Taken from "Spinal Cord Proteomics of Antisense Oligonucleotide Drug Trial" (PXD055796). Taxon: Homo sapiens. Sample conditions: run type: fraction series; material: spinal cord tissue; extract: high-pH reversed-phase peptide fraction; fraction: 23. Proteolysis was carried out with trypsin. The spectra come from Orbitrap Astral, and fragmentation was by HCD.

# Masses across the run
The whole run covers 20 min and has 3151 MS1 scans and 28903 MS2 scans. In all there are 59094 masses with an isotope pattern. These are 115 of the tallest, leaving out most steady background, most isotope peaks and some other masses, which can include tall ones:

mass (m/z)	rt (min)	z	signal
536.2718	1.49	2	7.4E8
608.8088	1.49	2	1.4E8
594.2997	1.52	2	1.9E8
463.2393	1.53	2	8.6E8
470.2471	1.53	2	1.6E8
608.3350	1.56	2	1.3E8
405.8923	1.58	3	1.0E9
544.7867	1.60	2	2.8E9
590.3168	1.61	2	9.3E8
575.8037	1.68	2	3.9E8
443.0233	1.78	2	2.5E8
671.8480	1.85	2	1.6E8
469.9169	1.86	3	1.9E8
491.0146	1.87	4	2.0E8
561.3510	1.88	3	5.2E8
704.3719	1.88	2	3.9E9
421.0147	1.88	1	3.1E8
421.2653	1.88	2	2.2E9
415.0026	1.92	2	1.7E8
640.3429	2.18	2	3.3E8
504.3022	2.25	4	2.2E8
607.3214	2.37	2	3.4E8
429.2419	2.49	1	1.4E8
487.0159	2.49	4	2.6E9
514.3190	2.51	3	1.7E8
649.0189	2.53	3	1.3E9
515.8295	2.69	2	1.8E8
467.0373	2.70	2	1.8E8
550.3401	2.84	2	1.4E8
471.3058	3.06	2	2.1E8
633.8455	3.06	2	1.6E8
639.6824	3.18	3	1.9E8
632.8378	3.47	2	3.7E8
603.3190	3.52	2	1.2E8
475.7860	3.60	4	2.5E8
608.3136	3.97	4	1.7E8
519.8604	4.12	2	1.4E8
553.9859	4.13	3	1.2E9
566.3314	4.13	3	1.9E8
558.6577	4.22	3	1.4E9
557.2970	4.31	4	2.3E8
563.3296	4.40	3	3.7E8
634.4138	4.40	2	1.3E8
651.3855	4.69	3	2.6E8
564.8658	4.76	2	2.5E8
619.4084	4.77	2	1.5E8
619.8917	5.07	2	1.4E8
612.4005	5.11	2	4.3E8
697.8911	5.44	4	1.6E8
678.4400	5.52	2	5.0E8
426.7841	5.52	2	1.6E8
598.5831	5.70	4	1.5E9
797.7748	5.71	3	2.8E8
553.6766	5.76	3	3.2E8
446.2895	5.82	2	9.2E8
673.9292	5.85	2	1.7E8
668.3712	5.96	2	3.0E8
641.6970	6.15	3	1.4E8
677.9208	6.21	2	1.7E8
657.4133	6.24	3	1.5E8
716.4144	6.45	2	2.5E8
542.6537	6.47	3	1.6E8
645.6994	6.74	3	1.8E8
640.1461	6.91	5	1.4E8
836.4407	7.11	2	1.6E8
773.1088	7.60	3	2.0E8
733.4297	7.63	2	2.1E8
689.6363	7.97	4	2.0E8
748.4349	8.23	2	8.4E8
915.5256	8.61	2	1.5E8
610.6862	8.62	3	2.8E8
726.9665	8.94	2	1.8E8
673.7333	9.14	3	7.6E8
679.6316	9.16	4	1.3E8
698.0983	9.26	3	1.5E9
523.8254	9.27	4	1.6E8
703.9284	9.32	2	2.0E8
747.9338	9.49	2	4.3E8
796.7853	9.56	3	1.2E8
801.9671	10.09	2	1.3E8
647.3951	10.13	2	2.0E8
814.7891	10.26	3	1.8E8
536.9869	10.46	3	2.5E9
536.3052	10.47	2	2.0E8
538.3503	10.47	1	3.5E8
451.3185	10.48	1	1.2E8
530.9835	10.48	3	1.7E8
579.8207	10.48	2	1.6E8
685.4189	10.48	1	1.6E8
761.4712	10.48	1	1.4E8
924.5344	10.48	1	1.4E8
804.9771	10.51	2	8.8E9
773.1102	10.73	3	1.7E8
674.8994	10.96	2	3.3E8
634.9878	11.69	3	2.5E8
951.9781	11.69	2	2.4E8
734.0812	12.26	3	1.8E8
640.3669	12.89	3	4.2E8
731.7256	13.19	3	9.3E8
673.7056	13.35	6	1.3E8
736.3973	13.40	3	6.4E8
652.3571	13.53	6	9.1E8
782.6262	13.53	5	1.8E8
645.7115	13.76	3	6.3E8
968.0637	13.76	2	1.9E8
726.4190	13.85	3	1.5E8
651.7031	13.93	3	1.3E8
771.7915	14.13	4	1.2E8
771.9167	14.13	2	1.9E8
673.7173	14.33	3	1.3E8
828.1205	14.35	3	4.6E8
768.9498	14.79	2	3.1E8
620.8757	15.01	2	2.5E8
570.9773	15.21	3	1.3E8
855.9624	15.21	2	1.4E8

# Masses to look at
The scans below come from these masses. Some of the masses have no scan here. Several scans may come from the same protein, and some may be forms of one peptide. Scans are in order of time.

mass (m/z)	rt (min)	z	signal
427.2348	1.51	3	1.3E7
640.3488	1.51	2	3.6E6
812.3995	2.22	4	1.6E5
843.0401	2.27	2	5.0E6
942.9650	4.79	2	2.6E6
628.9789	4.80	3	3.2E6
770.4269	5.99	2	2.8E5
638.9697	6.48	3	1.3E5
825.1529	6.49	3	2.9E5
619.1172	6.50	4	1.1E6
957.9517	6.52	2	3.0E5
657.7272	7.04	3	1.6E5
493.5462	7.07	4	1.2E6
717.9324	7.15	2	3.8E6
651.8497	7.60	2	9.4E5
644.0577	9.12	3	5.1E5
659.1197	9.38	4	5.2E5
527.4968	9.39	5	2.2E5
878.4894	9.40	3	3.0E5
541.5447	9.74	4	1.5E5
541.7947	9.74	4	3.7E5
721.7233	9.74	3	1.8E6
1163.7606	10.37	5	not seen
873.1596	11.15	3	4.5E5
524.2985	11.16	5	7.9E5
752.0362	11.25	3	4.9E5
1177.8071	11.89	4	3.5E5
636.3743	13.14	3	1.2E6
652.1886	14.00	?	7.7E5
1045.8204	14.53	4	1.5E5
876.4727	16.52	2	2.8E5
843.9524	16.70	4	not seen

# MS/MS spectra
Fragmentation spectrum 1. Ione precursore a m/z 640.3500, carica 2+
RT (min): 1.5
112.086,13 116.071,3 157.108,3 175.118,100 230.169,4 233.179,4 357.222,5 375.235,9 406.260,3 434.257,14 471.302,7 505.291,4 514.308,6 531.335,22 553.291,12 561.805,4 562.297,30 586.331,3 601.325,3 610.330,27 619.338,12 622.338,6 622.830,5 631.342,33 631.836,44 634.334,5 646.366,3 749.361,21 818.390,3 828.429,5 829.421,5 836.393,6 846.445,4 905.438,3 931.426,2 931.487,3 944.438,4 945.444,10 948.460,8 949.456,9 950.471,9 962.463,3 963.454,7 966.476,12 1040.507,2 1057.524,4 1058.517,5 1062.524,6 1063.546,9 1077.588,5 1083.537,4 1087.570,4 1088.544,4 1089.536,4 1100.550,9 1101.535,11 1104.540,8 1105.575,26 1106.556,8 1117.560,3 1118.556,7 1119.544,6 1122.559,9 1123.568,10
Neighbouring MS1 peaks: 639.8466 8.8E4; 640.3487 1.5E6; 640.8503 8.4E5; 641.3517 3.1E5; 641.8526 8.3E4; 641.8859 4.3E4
First choice: (tmtpro)-EAEDSLRR 0.98
From: Asparagine--tRNA ligase, cytoplasmic (NARS1, O43776)
Peak identities: 175.118 y1, 531.335 y4, 646.366 y5, 846.445 y7, 434.257 b1, 505.291 b2, 634.334 b3, 749.361 b4, 836.393 b5, 1105.575 b7, 553.291 b7++, 157.108 y1-H2O, 514.308 y4-NH3, 828.429 y7-H2O, 829.421 y7-NH3, 818.390 b5-H2O, 1087.570 b7-H2O, 1088.544 b7-NH3, 406.260 a1, 1077.588 a7, 631.342 p-H2O++, 631.836 p-NH3++, 357.222 int. SLR, 112.086 R-NH3 immonium

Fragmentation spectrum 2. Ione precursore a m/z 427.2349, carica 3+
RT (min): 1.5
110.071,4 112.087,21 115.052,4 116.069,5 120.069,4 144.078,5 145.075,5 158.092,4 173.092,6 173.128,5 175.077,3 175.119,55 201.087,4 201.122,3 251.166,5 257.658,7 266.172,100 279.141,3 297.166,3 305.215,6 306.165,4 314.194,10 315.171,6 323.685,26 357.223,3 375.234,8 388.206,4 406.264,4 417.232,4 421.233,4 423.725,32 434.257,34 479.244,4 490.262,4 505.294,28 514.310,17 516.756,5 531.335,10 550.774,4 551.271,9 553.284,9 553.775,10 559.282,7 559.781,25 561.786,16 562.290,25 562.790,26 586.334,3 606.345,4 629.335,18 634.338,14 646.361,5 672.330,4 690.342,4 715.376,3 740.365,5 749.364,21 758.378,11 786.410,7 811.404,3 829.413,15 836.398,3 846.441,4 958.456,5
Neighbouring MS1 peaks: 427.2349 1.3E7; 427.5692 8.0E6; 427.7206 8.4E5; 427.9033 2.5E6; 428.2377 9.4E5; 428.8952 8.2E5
Same neutral mass as scan 1, in a different charge state and at about the same time. Shared peaks include scan 1's b2, b3, b4, b5, y1, y4, y5 and y7.
First choice: (tmtpro)-EAEDSLRR 0.99
From: Asparagine--tRNA ligase, cytoplasmic (NARS1, O43776)
Peak identities: 175.119 y1, 531.335 y4, 266.172 y4++, 646.361 y5, 323.685 y5++, 388.206 y6++, 846.441 y7, 423.725 y7++, 434.257 b1, 505.294 b2, 634.338 b3, 749.364 b4, 836.398 b5, 158.092 y1-NH3, 314.194 y2-NH3, 514.310 y4-NH3, 257.658 y4-NH3++, 629.335 y5-NH3, 315.171 y5-NH3++, 758.378 y6-NH3, 829.413 y7-NH3, 406.264 a1, 606.345 a3, 421.233 p-H2O+++, 173.092 int. AE-CO, 173.128 int. SL-CO, 201.087 int. AE, 201.122 int. SL, 357.223 int. SLR, 112.087 R-NH3 immonium, 305.215 cleaved tag

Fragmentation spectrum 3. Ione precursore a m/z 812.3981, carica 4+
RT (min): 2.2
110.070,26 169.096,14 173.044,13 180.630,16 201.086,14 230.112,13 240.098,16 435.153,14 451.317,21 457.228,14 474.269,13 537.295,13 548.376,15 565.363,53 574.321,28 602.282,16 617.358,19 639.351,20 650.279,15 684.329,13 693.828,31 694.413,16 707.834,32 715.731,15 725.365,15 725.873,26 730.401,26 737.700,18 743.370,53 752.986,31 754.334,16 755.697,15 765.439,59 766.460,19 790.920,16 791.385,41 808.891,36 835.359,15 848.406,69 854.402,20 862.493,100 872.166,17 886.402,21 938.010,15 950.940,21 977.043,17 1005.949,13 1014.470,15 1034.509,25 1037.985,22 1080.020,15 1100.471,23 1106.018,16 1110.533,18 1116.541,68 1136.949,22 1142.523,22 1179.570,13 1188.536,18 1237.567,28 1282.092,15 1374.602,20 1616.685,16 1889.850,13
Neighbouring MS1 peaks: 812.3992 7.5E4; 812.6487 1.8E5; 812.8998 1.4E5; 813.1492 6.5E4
First choice: (tmtpro)-M(ox)QVDQEEPHVEEQQQQTPAENK(tmtpro) 0.90
From: Heat shock 70 kDa protein 4 (HSPA4, P34932)
Peak identities: 451.317 y1, 565.363 y2, 694.413 y3, 765.439 y4, 862.493 y5, 707.834 b9++, 886.402 b12++, 1014.470 b14++, 1142.523 b16++, 537.295 y7-H2O++, 730.401 b4-CH4SO, 1116.541 b7-CH4SO, 1005.949 b14-NH3++, 110.070 H immonium

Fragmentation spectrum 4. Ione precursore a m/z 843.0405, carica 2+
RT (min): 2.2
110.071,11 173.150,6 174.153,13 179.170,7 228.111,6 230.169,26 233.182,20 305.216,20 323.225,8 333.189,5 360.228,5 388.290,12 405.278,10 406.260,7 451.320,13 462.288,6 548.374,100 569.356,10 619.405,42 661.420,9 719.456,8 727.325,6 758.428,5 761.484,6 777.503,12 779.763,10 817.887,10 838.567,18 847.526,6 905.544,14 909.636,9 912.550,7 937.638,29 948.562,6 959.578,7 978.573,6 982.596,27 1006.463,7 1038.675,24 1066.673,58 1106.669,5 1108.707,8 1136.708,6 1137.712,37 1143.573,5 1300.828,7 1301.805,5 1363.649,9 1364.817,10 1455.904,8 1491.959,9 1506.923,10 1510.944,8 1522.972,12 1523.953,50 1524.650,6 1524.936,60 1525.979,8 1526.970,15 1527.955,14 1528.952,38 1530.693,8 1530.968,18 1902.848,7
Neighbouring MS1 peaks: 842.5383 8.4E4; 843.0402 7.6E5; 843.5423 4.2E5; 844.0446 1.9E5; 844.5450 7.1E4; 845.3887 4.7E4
First choice: (tmtpro)-K(tmtpro)TN(deam)LAPK(tmtpro) 0.60 / something else 0.40
From: Replication termination factor 2 (RTF2, Q9BY42), if the peptide is right
Peak identities: 451.320 y1, 548.374 y2, 619.405 y3, 847.526 y5, 948.562 y6, 838.567 b2, 1066.673 b4, 1137.712 b5, 569.356 b5++, 1038.675 a4, 305.216 cleaved tag

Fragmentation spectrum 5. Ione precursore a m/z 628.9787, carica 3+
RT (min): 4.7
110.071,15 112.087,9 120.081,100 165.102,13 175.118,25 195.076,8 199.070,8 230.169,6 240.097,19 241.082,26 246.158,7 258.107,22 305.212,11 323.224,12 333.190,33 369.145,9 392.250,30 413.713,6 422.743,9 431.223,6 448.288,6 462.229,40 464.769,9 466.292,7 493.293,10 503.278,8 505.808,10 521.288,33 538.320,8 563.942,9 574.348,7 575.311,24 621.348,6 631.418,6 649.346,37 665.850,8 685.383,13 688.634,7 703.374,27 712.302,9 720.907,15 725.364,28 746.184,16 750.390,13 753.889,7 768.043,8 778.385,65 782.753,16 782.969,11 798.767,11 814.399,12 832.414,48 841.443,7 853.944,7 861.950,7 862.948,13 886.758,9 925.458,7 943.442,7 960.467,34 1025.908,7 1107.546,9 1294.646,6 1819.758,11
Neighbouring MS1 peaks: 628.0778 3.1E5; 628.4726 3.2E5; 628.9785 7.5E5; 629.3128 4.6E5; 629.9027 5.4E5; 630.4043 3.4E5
First choice: (tmtpro)-SEQEFQEQLESAR 0.99
From: Methylcrotonoyl-CoA carboxylase subunit alpha, mitochondrial (MCCC1, Q96RQ3)
Peak identities: 175.118 y1, 246.158 y2, 333.190 y3, 462.229 y4, 575.311 y5, 703.374 y6, 832.414 y7, 960.467 y8, 1107.546 y9, 392.250 b1, 521.288 b2, 649.346 b3, 778.385 b4, 925.458 b5, 814.399 y7-H2O, 943.442 y8-NH3, 503.278 b2-H2O, 493.293 a2, 621.348 a3, 750.390 a4, 240.097 int. EQ-H2O, 258.107 int. EQ, 112.087 R-NH3 immonium, 120.081 F immonium, 305.212 cleaved tag

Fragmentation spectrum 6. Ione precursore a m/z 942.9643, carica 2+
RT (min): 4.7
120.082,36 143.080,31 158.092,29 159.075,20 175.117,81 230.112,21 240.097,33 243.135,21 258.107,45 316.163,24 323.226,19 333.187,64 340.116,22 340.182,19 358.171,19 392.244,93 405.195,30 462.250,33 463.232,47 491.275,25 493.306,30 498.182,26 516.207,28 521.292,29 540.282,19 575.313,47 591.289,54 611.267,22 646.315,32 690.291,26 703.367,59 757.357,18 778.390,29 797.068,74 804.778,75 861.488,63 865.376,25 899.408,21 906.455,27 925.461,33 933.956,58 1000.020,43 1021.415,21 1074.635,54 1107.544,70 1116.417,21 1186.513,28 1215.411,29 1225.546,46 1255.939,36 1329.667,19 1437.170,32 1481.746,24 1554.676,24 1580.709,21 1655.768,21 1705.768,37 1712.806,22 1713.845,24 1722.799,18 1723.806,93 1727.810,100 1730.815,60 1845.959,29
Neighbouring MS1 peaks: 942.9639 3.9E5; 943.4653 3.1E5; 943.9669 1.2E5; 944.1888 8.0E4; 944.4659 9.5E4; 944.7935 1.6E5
The same neutral mass as scan 5, at another charge and at about the same time. The peaks in common include scan 5's b2, b4, b5, y1, y3, y5, y6 and y9.
First choice: (tmtpro)-SEQEFQEQLESAR 0.99
From: Methylcrotonoyl-CoA carboxylase subunit alpha, mitochondrial (MCCC1, Q96RQ3)
Peak identities: 175.117 y1, 333.187 y3, 575.313 y5, 703.367 y6, 1107.544 y9, 392.244 b1, 521.292 b2, 778.390 b4, 925.461 b5, 158.092 y1-NH3, 316.163 y3-NH3, 933.956 p-H2O++, 120.082 F immonium

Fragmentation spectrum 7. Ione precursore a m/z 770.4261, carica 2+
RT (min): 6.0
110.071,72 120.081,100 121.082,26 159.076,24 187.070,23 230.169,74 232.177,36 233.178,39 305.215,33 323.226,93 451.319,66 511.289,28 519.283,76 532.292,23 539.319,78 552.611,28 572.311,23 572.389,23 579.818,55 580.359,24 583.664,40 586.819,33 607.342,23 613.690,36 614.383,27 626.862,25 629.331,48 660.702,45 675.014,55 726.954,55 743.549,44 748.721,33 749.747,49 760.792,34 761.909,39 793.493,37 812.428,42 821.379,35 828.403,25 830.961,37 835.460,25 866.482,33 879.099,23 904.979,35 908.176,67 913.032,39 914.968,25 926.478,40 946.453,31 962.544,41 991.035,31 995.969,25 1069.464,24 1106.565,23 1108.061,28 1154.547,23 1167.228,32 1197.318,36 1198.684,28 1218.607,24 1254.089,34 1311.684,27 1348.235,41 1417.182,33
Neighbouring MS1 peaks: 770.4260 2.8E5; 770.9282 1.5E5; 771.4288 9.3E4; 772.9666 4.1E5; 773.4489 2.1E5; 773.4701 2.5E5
First choice: (tmtpro)-SFIC(cam)NYK(tmtpro) 0.90
From: Ataxin-3-like protein (ATXN3L, Q9H3M9) (or a close relative)
Peak identities: 451.319 y1, 614.383 y2, 539.319 b2, 812.428 b4, 926.478 b5, 761.909 p-NH3++, 120.081 F immonium, 305.215 cleaved tag, 121.082 F immonium isotope

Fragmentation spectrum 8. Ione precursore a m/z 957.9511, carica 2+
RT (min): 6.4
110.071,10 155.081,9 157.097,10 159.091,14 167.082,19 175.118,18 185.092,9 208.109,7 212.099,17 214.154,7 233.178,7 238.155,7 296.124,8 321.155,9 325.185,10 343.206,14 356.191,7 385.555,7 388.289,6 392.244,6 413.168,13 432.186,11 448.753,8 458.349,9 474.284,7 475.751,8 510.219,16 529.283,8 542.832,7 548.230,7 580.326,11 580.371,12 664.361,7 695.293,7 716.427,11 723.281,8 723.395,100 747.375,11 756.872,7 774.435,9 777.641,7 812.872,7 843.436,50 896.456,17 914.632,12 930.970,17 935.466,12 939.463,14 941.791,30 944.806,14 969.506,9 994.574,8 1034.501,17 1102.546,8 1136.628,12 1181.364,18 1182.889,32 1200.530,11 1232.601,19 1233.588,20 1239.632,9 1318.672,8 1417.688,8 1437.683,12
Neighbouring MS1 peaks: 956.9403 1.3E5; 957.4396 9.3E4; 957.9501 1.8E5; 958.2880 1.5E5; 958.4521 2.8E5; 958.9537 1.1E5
First choice: (ac)-SSPGPSQPPAEDPPWPAR 0.90
From: Cytochrome P450 2U1 (CYP2U1, Q7Z449)
Peak identities: 175.118 y1, 343.206 y3, 529.283 y4, 723.395 y6, 1232.601 y11, 296.124 b3-H2O, 413.168 int. PAED, 510.219 int. PPAED, 159.091 W immonium

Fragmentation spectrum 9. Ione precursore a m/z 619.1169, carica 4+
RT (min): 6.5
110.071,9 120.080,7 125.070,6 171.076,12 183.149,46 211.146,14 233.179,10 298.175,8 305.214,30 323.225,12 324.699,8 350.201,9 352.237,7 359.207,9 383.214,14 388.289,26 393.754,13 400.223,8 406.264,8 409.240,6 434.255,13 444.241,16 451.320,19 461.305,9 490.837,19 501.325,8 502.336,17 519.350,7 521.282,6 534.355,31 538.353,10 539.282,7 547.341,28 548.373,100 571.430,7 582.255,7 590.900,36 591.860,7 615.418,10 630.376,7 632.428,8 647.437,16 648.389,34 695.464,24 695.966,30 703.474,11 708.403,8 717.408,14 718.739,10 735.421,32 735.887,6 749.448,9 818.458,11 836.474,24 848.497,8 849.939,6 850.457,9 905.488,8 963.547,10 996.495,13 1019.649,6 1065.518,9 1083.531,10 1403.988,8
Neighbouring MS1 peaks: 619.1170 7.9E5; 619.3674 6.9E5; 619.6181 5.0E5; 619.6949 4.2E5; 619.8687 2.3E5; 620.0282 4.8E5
First choice: (tmtpro)-ELTSTC(cam)SPIISK(tmtpro)PK(tmtpro) 0.99
From: Heat shock 70 kDa protein 4 (HSPA4, P34932)
Peak identities: 451.320 y1, 548.373 y2, 490.837 y3++, 534.355 y4++, 590.900 y5++, 647.437 y6++, 695.966 y7++, 434.255 b1, 547.341 b2, 648.389 b3, 735.421 b4, 836.474 b5, 996.495 b6, 1083.531 b7, 963.547 b12++, 630.376 b3-H2O, 717.408 b4-H2O, 818.458 b5-H2O, 1065.518 b7-H2O, 406.264 a1, 519.350 a2, 183.149 int. PI-CO, 211.146 int. PI, 298.175 int. SPI, 305.214 cleaved tag

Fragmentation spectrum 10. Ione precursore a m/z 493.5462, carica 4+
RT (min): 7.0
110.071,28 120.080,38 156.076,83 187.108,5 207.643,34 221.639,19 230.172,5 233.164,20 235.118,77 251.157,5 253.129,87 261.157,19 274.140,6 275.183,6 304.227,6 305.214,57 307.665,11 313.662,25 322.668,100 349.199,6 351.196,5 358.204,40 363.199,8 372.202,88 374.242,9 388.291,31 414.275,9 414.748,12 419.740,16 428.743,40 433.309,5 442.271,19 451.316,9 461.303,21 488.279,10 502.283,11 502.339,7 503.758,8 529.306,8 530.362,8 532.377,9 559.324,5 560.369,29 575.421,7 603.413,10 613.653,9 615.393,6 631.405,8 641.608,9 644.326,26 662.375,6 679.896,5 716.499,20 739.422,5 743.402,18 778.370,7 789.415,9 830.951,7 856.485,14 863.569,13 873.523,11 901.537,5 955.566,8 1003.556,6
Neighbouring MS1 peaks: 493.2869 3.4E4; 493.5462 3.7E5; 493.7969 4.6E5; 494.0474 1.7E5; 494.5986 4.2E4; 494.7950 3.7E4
First choice: (tmtpro)-HSDVLFLAVK(tmtpro)PH 0.99
From: Pyrroline-5-carboxylate reductase 2 (PYCR2, Q96C36) (or a close relative)
Peak identities: 156.076 y1, 253.129 y2, 442.271 b1, 221.639 b1++, 529.306 b2, 644.326 b3, 322.668 b3++, 743.402 b4, 372.202 b4++, 856.485 b5, 428.743 b5++, 1003.556 b6, 502.283 b6++, 235.118 y2-H2O, 313.662 b3-H2O++, 363.199 b4-H2O++, 419.740 b5-H2O++, 414.275 a1, 233.164 int. LF-CO, 261.157 int. LF, 374.242 int. LFL, 530.362 int. K(tmtpro)P, 532.377 int. VK(tmtpro), 603.413 int. AVK(tmtpro), 716.499 int. LAVK(tmtpro), 110.071 H immonium, 120.080 F immonium, 305.214 cleaved tag

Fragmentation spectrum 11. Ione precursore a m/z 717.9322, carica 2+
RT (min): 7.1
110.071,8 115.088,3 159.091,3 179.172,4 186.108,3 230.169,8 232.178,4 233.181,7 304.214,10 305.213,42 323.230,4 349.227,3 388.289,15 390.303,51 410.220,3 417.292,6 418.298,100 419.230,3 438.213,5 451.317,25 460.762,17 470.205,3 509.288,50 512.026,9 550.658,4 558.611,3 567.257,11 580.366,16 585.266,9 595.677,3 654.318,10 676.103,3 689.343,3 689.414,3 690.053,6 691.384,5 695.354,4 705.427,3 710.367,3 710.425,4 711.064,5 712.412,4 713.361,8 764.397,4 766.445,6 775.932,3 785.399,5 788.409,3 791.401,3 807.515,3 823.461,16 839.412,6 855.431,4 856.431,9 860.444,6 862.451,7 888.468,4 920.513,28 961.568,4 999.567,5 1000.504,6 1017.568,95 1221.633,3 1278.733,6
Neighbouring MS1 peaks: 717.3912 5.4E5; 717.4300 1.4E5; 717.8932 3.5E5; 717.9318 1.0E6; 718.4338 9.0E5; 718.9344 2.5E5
First choice: (tmtpro)-LPPGWEK(tmtpro) 0.99
From: E3 ubiquitin-protein ligase Itchy homolog (ITCH, Q96J02) (or a close relative)
Peak identities: 451.317 y1, 580.366 y2, 766.445 y3, 823.461 y4, 920.513 y5, 460.762 y5++, 1017.568 y6, 509.288 y6++, 418.298 b1, 999.567 y6-H2O, 390.303 a1, 438.213 int. PPGW, 470.205 int. PGWE, 567.257 int. PPGWE, 159.091 W immonium, 305.213 cleaved tag

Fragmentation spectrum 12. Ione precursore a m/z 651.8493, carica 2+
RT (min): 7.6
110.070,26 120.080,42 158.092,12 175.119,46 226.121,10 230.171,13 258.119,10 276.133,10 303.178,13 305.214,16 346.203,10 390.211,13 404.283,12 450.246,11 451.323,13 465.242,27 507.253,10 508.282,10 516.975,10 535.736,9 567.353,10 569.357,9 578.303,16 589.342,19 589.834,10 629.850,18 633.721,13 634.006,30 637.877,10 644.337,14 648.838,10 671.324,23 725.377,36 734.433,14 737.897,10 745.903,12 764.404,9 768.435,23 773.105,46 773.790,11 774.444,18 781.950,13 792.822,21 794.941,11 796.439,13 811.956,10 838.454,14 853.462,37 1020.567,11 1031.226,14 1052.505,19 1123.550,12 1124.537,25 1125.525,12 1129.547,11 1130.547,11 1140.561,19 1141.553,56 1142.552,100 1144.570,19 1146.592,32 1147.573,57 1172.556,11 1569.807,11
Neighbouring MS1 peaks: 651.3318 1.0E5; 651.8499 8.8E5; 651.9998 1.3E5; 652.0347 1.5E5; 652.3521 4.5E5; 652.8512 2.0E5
First choice: (tmtpro)-C(cam)LFAGFQR 0.99
From: Heterogeneous nuclear ribonucleoprotein U (HNRNPU, Q00839)
Peak identities: 175.119 y1, 303.178 y2, 450.246 y3, 578.303 y5, 725.377 y6, 838.454 y7, 465.242 b1, 796.439 b4, 853.462 b5, 158.092 y1-NH3, 276.133 int. FAG, 120.080 F immonium, 305.214 cleaved tag

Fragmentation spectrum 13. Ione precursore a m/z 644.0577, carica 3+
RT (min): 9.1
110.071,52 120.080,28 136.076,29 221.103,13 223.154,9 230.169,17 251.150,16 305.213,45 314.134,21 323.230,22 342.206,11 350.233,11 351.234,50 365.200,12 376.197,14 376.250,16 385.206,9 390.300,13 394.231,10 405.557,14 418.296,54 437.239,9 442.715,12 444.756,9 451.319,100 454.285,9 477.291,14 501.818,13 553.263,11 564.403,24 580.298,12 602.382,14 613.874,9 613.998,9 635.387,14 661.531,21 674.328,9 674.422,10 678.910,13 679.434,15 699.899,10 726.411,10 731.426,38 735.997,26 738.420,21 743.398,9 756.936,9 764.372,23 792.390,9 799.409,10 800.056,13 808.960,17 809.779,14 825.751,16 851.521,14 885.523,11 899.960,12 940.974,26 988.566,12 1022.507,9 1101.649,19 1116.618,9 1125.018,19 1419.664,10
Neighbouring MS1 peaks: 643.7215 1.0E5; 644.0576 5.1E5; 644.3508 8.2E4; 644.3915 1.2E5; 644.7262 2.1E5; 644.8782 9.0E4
First choice: (tmtpro)-LPSEVSALQHLK(tmtpro) 0.99
From: Leucine-rich repeat-containing protein 20 (LRRC20, Q8TCA0)
Peak identities: 451.319 y1, 564.403 y2, 351.234 y3++, 756.936 y11++, 418.296 b1, 602.382 b3, 731.426 b4, 988.566 b7, 1101.649 b8, 699.899 y10-NH3++, 390.300 a1, 314.134 int. PSE, 110.071 H immonium, 305.213 cleaved tag

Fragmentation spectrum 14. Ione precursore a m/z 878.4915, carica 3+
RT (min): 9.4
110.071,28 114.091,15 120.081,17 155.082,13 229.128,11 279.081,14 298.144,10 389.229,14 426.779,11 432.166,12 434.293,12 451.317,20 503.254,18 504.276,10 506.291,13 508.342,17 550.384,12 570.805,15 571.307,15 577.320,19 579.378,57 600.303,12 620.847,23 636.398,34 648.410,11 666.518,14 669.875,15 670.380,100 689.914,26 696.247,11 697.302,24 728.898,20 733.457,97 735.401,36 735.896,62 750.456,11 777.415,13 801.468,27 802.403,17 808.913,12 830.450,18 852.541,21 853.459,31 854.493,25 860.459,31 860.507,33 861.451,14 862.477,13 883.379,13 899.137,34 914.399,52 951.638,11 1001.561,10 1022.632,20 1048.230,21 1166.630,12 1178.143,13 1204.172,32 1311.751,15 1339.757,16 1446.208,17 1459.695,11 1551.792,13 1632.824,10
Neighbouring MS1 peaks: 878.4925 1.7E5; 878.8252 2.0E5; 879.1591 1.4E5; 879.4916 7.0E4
First choice: (tmtpro)-K(tmtpro)DC(cam)EVVMM(ox)IGLPGAGK(tmtpro) 0.95
From: Heterogeneous nuclear ribonucleoprotein U (HNRNPU, Q00839)
Peak identities: 451.317 y1, 508.342 y2, 579.378 y3, 636.398 y4, 733.457 y5, 852.541 b2, 426.779 b2++, 571.307 b4++, 620.847 b5++, 1339.757 b6, 670.380 b6++, 735.896 b7++, 434.293 y1-NH3, 1311.751 a6

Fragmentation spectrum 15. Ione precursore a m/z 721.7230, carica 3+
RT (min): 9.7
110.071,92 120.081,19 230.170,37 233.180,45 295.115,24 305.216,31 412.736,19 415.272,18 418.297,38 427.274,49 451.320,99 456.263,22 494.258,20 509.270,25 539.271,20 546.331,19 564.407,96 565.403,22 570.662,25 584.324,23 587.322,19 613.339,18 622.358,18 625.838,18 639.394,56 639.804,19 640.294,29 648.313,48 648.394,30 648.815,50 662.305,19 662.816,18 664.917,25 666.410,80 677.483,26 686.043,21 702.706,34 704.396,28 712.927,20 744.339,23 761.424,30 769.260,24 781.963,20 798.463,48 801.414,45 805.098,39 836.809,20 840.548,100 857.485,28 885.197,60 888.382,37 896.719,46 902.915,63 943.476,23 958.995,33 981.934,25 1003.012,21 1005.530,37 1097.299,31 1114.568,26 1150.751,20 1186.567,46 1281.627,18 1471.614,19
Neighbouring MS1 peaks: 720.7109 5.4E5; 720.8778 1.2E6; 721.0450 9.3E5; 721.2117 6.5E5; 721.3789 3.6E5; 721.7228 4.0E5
First choice: (tmtpro)-ITFMC(cam)NDHYILK(tmtpro) 0.99
From: C4b-binding protein beta chain (C4BPB, P20851)
Peak identities: 451.320 y1, 564.407 y2, 677.483 y3, 840.548 y4, 418.297 b1, 666.410 b3, 1186.567 b7, 662.305 b8++, 648.394 b3-H2O, 110.071 H immonium, 120.081 F immonium, 305.216 cleaved tag

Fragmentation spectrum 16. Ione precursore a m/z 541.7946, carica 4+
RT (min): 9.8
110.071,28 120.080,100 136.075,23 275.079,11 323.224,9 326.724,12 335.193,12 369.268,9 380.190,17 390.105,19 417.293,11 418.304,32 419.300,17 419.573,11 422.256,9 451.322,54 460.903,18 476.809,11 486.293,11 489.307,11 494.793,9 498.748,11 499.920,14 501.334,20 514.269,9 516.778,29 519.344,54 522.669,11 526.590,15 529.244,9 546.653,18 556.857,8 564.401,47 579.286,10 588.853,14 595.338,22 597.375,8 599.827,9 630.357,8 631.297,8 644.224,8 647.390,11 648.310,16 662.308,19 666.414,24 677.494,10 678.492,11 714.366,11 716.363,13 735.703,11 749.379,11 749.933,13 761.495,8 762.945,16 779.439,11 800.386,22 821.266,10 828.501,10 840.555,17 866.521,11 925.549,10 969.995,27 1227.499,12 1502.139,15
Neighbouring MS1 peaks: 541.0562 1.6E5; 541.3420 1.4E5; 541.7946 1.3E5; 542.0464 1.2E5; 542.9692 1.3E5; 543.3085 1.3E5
First choice: (tmtpro)-ITFMC(cam)NDHYILK(tmtpro) with an M+1 precursor 0.99
From: C4b-binding protein beta chain (C4BPB, P20851)
Peak identities: 451.322 y1, 564.401 y2, 677.494 y3, 840.555 y4, 489.307 y5++, 749.379 y9++, 499.920 y9+++, 418.304 b1, 519.344 b2, 666.414 b3, 662.308 b8++, 800.386 b10++, 595.338 y7-NH3++, 501.334 b2-H2O, 779.439 b4-H2O, 275.079 int. C(cam)N, 390.105 int. C(cam)ND, 529.244 int. DHYI, 110.071 H immonium, 120.080 F immonium, 136.075 Y immonium, 678.492 y3 isotope

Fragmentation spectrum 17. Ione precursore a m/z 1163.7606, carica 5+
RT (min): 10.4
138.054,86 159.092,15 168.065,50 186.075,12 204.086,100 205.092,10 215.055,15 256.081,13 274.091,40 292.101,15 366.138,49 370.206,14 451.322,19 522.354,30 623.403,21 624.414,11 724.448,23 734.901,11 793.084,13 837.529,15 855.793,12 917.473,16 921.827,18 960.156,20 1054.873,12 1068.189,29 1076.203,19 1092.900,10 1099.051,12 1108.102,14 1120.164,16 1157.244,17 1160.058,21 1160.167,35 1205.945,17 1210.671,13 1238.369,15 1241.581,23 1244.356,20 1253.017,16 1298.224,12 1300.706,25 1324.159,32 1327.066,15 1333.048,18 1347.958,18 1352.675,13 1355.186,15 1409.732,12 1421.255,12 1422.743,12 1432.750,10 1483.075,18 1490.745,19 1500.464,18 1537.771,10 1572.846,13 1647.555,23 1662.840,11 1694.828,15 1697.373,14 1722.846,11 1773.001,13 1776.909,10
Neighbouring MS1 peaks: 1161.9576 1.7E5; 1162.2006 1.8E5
First choice: not identified

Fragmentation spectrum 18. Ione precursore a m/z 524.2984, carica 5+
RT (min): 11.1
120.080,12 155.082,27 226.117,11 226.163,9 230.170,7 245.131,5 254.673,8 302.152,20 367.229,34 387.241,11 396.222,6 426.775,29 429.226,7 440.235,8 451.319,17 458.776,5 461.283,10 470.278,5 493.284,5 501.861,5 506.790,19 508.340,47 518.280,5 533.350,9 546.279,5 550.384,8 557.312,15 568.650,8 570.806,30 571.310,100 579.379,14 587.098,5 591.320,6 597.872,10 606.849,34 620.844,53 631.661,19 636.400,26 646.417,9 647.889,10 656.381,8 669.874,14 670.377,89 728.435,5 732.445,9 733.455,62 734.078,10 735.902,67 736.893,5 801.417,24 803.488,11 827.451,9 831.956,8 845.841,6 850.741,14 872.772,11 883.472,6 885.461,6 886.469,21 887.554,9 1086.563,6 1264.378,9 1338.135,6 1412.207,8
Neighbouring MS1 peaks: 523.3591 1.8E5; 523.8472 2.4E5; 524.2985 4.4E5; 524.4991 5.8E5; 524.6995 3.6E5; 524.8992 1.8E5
Relative to scan 14, the neutral mass is about 16.00 Da lighter. Shared peaks include scan 14's b5++, b6++, b7++, y1, y2, y3, y4 and y5.
First choice: (tmtpro)-K(tmtpro)DC(cam)EVVMMIGLPGAGK(tmtpro) 0.99
From: Heterogeneous nuclear ribonucleoprotein U (HNRNPU, Q00839)
Peak identities: 451.319 y1, 226.163 y1++, 508.340 y2, 254.673 y2++, 579.379 y3, 636.400 y4, 733.455 y5, 367.229 y5++, 883.472 y14++, 426.775 b2++, 506.790 b3++, 571.310 b4++, 620.844 b5++, 670.377 b6++, 735.902 b7++, 801.417 b8++, 886.469 b10++, 155.082 int. PG, 226.117 int. PGA, 245.131 int. MI, 302.152 int. MIG

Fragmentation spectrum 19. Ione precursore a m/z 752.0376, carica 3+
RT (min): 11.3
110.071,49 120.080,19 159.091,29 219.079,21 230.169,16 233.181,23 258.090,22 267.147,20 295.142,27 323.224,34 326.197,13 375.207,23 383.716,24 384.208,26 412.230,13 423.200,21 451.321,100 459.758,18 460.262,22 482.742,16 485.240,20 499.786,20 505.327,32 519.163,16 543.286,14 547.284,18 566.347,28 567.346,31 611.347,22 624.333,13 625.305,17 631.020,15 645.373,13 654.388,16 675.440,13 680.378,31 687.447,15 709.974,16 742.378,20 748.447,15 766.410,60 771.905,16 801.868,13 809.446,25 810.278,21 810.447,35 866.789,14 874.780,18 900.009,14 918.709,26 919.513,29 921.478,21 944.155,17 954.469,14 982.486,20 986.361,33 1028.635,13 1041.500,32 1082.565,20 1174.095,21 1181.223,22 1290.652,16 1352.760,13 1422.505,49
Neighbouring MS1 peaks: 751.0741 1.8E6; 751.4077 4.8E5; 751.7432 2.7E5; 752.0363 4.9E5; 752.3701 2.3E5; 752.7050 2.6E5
First choice: (tmtpro)-GM(ox)GLSMGSMIC(cam)GWDK(tmtpro) 0.98
From: Proteasome subunit beta type-8 (PSMB8, P28062)
Peak identities: 451.321 y1, 566.347 y2, 809.446 y4, 485.240 y5++, 1082.565 y6, 766.410 b5, 954.469 b7, 1041.500 b8, 519.163 int. C(cam)GWD, 159.091 W immonium

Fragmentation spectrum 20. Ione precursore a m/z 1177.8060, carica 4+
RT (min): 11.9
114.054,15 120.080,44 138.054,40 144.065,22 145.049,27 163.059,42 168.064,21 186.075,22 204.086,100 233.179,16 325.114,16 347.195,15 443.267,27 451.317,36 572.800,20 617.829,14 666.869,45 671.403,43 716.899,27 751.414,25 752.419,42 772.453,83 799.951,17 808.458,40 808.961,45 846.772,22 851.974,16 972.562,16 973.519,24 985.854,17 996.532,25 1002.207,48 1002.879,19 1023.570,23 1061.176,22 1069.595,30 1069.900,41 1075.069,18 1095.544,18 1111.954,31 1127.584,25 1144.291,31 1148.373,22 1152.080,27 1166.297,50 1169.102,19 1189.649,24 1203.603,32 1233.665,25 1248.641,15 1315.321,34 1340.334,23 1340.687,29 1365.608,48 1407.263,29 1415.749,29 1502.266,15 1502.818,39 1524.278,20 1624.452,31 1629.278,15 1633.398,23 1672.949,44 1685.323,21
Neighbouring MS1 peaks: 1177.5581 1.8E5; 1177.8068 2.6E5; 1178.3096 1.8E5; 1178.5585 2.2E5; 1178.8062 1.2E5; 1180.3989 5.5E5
First choice: (tmtpro)-YIITWDHVVALSN(HexNAc2Hex8)ESTVTGYK(tmtpro) with an M+1 precursor 0.90
From: Contactin-1 (CNTN1, Q12860)
Peak identities: 451.317 y1, 671.403 y3, 772.453 y4, 972.562 y6, 1233.665 b7, 666.869 b8++, 1502.818 b10, 808.458 b11++, 851.974 b12++, 973.519 b14++, 138.054 ox HexNAc fragment, 144.065 ox HexNAc fragment, 168.064 ox HexNAc-2H2O, 186.075 ox HexNAc-H2O, 204.086 ox HexNAc, 1002.207 Y0+++, 1069.900 Y1+++, 808.961 b11++ isotope

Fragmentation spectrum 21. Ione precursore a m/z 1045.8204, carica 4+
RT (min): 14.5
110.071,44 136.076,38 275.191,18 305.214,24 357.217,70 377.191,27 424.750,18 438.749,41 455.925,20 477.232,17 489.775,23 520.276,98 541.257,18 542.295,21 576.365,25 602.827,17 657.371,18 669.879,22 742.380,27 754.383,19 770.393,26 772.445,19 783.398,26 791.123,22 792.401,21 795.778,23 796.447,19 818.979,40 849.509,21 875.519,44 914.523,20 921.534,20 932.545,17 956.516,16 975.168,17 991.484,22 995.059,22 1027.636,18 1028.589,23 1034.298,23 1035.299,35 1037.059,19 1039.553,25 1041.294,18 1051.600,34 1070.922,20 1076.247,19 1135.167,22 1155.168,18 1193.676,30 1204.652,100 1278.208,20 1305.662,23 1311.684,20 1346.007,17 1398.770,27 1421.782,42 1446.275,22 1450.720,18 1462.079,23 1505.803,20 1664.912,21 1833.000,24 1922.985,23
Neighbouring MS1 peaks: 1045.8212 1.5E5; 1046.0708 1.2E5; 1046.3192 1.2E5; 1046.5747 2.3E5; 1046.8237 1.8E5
First choice: (tmtpro)-IASHYYITNDTVQTYNQLLK(tmtpro)PTLSEIELFR with an M+1 precursor 0.90
From: U5 small nuclear ribonucleoprotein 200 kDa helicase (SNRNP200, O75643)
Peak identities: 1204.652 y10, 602.827 y10++, 818.979 y11++, 875.519 y12++, 576.365 b3, 357.217 b4++, 438.749 b5++, 1039.553 b6, 520.276 b6++, 792.401 b11++, 1505.803 y23-NH3++, 783.398 b11-H2O++, 110.071 H immonium, 136.076 Y immonium, 305.214 cleaved tag

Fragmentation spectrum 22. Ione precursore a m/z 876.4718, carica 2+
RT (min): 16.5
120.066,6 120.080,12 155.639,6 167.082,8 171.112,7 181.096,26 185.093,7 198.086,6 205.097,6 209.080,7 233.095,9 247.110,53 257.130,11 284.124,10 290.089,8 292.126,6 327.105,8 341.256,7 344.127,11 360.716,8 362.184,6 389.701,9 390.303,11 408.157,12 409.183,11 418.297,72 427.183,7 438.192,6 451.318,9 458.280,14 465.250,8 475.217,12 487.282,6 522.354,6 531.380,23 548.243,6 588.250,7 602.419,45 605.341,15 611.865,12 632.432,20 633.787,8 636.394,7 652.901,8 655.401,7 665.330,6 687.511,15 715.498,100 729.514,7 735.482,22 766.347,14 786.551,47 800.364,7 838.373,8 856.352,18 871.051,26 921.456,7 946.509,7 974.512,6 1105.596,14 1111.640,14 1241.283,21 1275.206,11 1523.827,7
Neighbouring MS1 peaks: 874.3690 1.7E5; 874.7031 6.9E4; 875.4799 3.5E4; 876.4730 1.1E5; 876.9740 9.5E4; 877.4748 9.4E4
First choice: (tmtpro)-ILALAPTFEMNPM 0.99
From: Contactin-1 (CNTN1, Q12860)
Peak identities: 247.110 y2, 418.297 b1, 531.380 b2, 602.419 b3, 715.498 b4, 344.127 y3-NH3, 390.303 a1, 687.511 a4, 408.157 int. FEM, 475.217 int. PTFE, 120.080 F immonium

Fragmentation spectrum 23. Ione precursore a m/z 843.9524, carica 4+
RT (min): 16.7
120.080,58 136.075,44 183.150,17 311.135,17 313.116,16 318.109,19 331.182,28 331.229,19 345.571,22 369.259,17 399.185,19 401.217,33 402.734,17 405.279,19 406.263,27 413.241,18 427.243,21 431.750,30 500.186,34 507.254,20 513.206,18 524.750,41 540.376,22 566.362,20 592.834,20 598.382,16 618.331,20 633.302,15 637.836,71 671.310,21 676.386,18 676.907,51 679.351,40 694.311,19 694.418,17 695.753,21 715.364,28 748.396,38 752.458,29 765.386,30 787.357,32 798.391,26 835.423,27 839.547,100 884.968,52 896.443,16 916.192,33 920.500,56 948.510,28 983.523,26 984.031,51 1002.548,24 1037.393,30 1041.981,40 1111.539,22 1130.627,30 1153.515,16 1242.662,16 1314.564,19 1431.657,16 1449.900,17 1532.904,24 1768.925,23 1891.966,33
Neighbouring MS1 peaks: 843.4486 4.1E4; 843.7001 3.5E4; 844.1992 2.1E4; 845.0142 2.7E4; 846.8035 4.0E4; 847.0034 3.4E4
First choice: not identified

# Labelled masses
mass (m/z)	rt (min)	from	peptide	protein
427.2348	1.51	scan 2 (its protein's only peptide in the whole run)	(tmtpro)-EAEDSLRR	NARS1 (rests on one peptide)
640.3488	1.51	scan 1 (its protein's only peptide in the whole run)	(tmtpro)-EAEDSLRR	NARS1 (rests on one peptide)
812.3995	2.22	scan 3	(tmtpro)-M(ox)QVDQEEPHVEEQQQQTPAENK(tmtpro)	HSPA4
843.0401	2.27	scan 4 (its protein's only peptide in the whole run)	(tmtpro)-K(tmtpro)TN(deam)LAPK(tmtpro) (uncertain)	RTF2, if the peptide is right (rests on one peptide)
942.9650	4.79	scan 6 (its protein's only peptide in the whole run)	(tmtpro)-SEQEFQEQLESAR	MCCC1 (rests on one peptide)
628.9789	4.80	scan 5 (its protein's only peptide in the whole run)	(tmtpro)-SEQEFQEQLESAR	MCCC1 (rests on one peptide)
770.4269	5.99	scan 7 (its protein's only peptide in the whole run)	(tmtpro)-SFIC(cam)NYK(tmtpro)	ATXN3L (or a close relative) (rests on one peptide)
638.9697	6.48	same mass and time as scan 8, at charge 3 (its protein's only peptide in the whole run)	(ac)-SSPGPSQPPAEDPPWPAR	CYP2U1 (rests on one peptide)
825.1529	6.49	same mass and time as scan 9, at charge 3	(tmtpro)-ELTSTC(cam)SPIISK(tmtpro)PK(tmtpro)	HSPA4
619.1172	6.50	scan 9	(tmtpro)-ELTSTC(cam)SPIISK(tmtpro)PK(tmtpro)	HSPA4
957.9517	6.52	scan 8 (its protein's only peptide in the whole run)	(ac)-SSPGPSQPPAEDPPWPAR	CYP2U1 (rests on one peptide)
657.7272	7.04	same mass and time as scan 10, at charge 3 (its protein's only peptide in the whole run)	(tmtpro)-HSDVLFLAVK(tmtpro)PH	PYCR2 (or a close relative) (rests on one peptide)
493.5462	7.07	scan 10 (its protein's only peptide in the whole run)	(tmtpro)-HSDVLFLAVK(tmtpro)PH	PYCR2 (or a close relative) (rests on one peptide)
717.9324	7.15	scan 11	(tmtpro)-LPPGWEK(tmtpro)	ITCH (or a close relative)
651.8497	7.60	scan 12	(tmtpro)-C(cam)LFAGFQR	HNRNPU
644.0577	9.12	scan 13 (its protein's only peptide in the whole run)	(tmtpro)-LPSEVSALQHLK(tmtpro)	LRRC20 (rests on one peptide)
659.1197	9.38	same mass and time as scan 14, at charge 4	(tmtpro)-K(tmtpro)DC(cam)EVVMM(ox)IGLPGAGK(tmtpro)	HNRNPU
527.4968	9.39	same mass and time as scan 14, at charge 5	(tmtpro)-K(tmtpro)DC(cam)EVVMM(ox)IGLPGAGK(tmtpro)	HNRNPU
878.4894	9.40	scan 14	(tmtpro)-K(tmtpro)DC(cam)EVVMM(ox)IGLPGAGK(tmtpro)	HNRNPU
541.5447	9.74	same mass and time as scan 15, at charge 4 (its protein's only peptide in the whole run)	(tmtpro)-ITFMC(cam)NDHYILK(tmtpro)	C4BPB (rests on one peptide)
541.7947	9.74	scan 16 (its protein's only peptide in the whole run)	(tmtpro)-ITFMC(cam)NDHYILK(tmtpro) with an M+1 precursor	C4BPB (rests on one peptide)
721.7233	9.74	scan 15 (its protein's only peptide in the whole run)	(tmtpro)-ITFMC(cam)NDHYILK(tmtpro)	C4BPB (rests on one peptide)
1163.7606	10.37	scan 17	unknown	-
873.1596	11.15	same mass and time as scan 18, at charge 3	(tmtpro)-K(tmtpro)DC(cam)EVVMMIGLPGAGK(tmtpro)	HNRNPU
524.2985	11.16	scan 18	(tmtpro)-K(tmtpro)DC(cam)EVVMMIGLPGAGK(tmtpro)	HNRNPU
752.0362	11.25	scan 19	(tmtpro)-GM(ox)GLSMGSMIC(cam)GWDK(tmtpro)	PSMB8
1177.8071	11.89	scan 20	(tmtpro)-YIITWDHVVALSN(HexNAc2Hex8)ESTVTGYK(tmtpro) with an M+1 precursor	CNTN1
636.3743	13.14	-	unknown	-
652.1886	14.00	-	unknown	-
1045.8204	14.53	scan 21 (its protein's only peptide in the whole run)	(tmtpro)-IASHYYITNDTVQTYNQLLK(tmtpro)PTLSEIELFR with an M+1 precursor	SNRNP200 (rests on one peptide)
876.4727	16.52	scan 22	(tmtpro)-ILALAPTFEMNPM	CNTN1
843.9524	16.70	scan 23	unknown	-

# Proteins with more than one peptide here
- Scans 3 and 9: 2 peptides of Heat shock 70 kDa protein 4 (HSPA4, P34932). These scans cover residues 522-543 and 774-787 of its 840 residues.
- Scans 12, 14 and 18: 2 peptides of Heterogeneous nuclear ribonucleoprotein U (HNRNPU, Q00839). These scans cover residues 495-510 and 594-601 of its 825 residues.
- Scans 20 and 22: 2 peptides of Contactin-1 (CNTN1, Q12860). These scans cover residues 408-420 and 921-941 of its 1018 residues.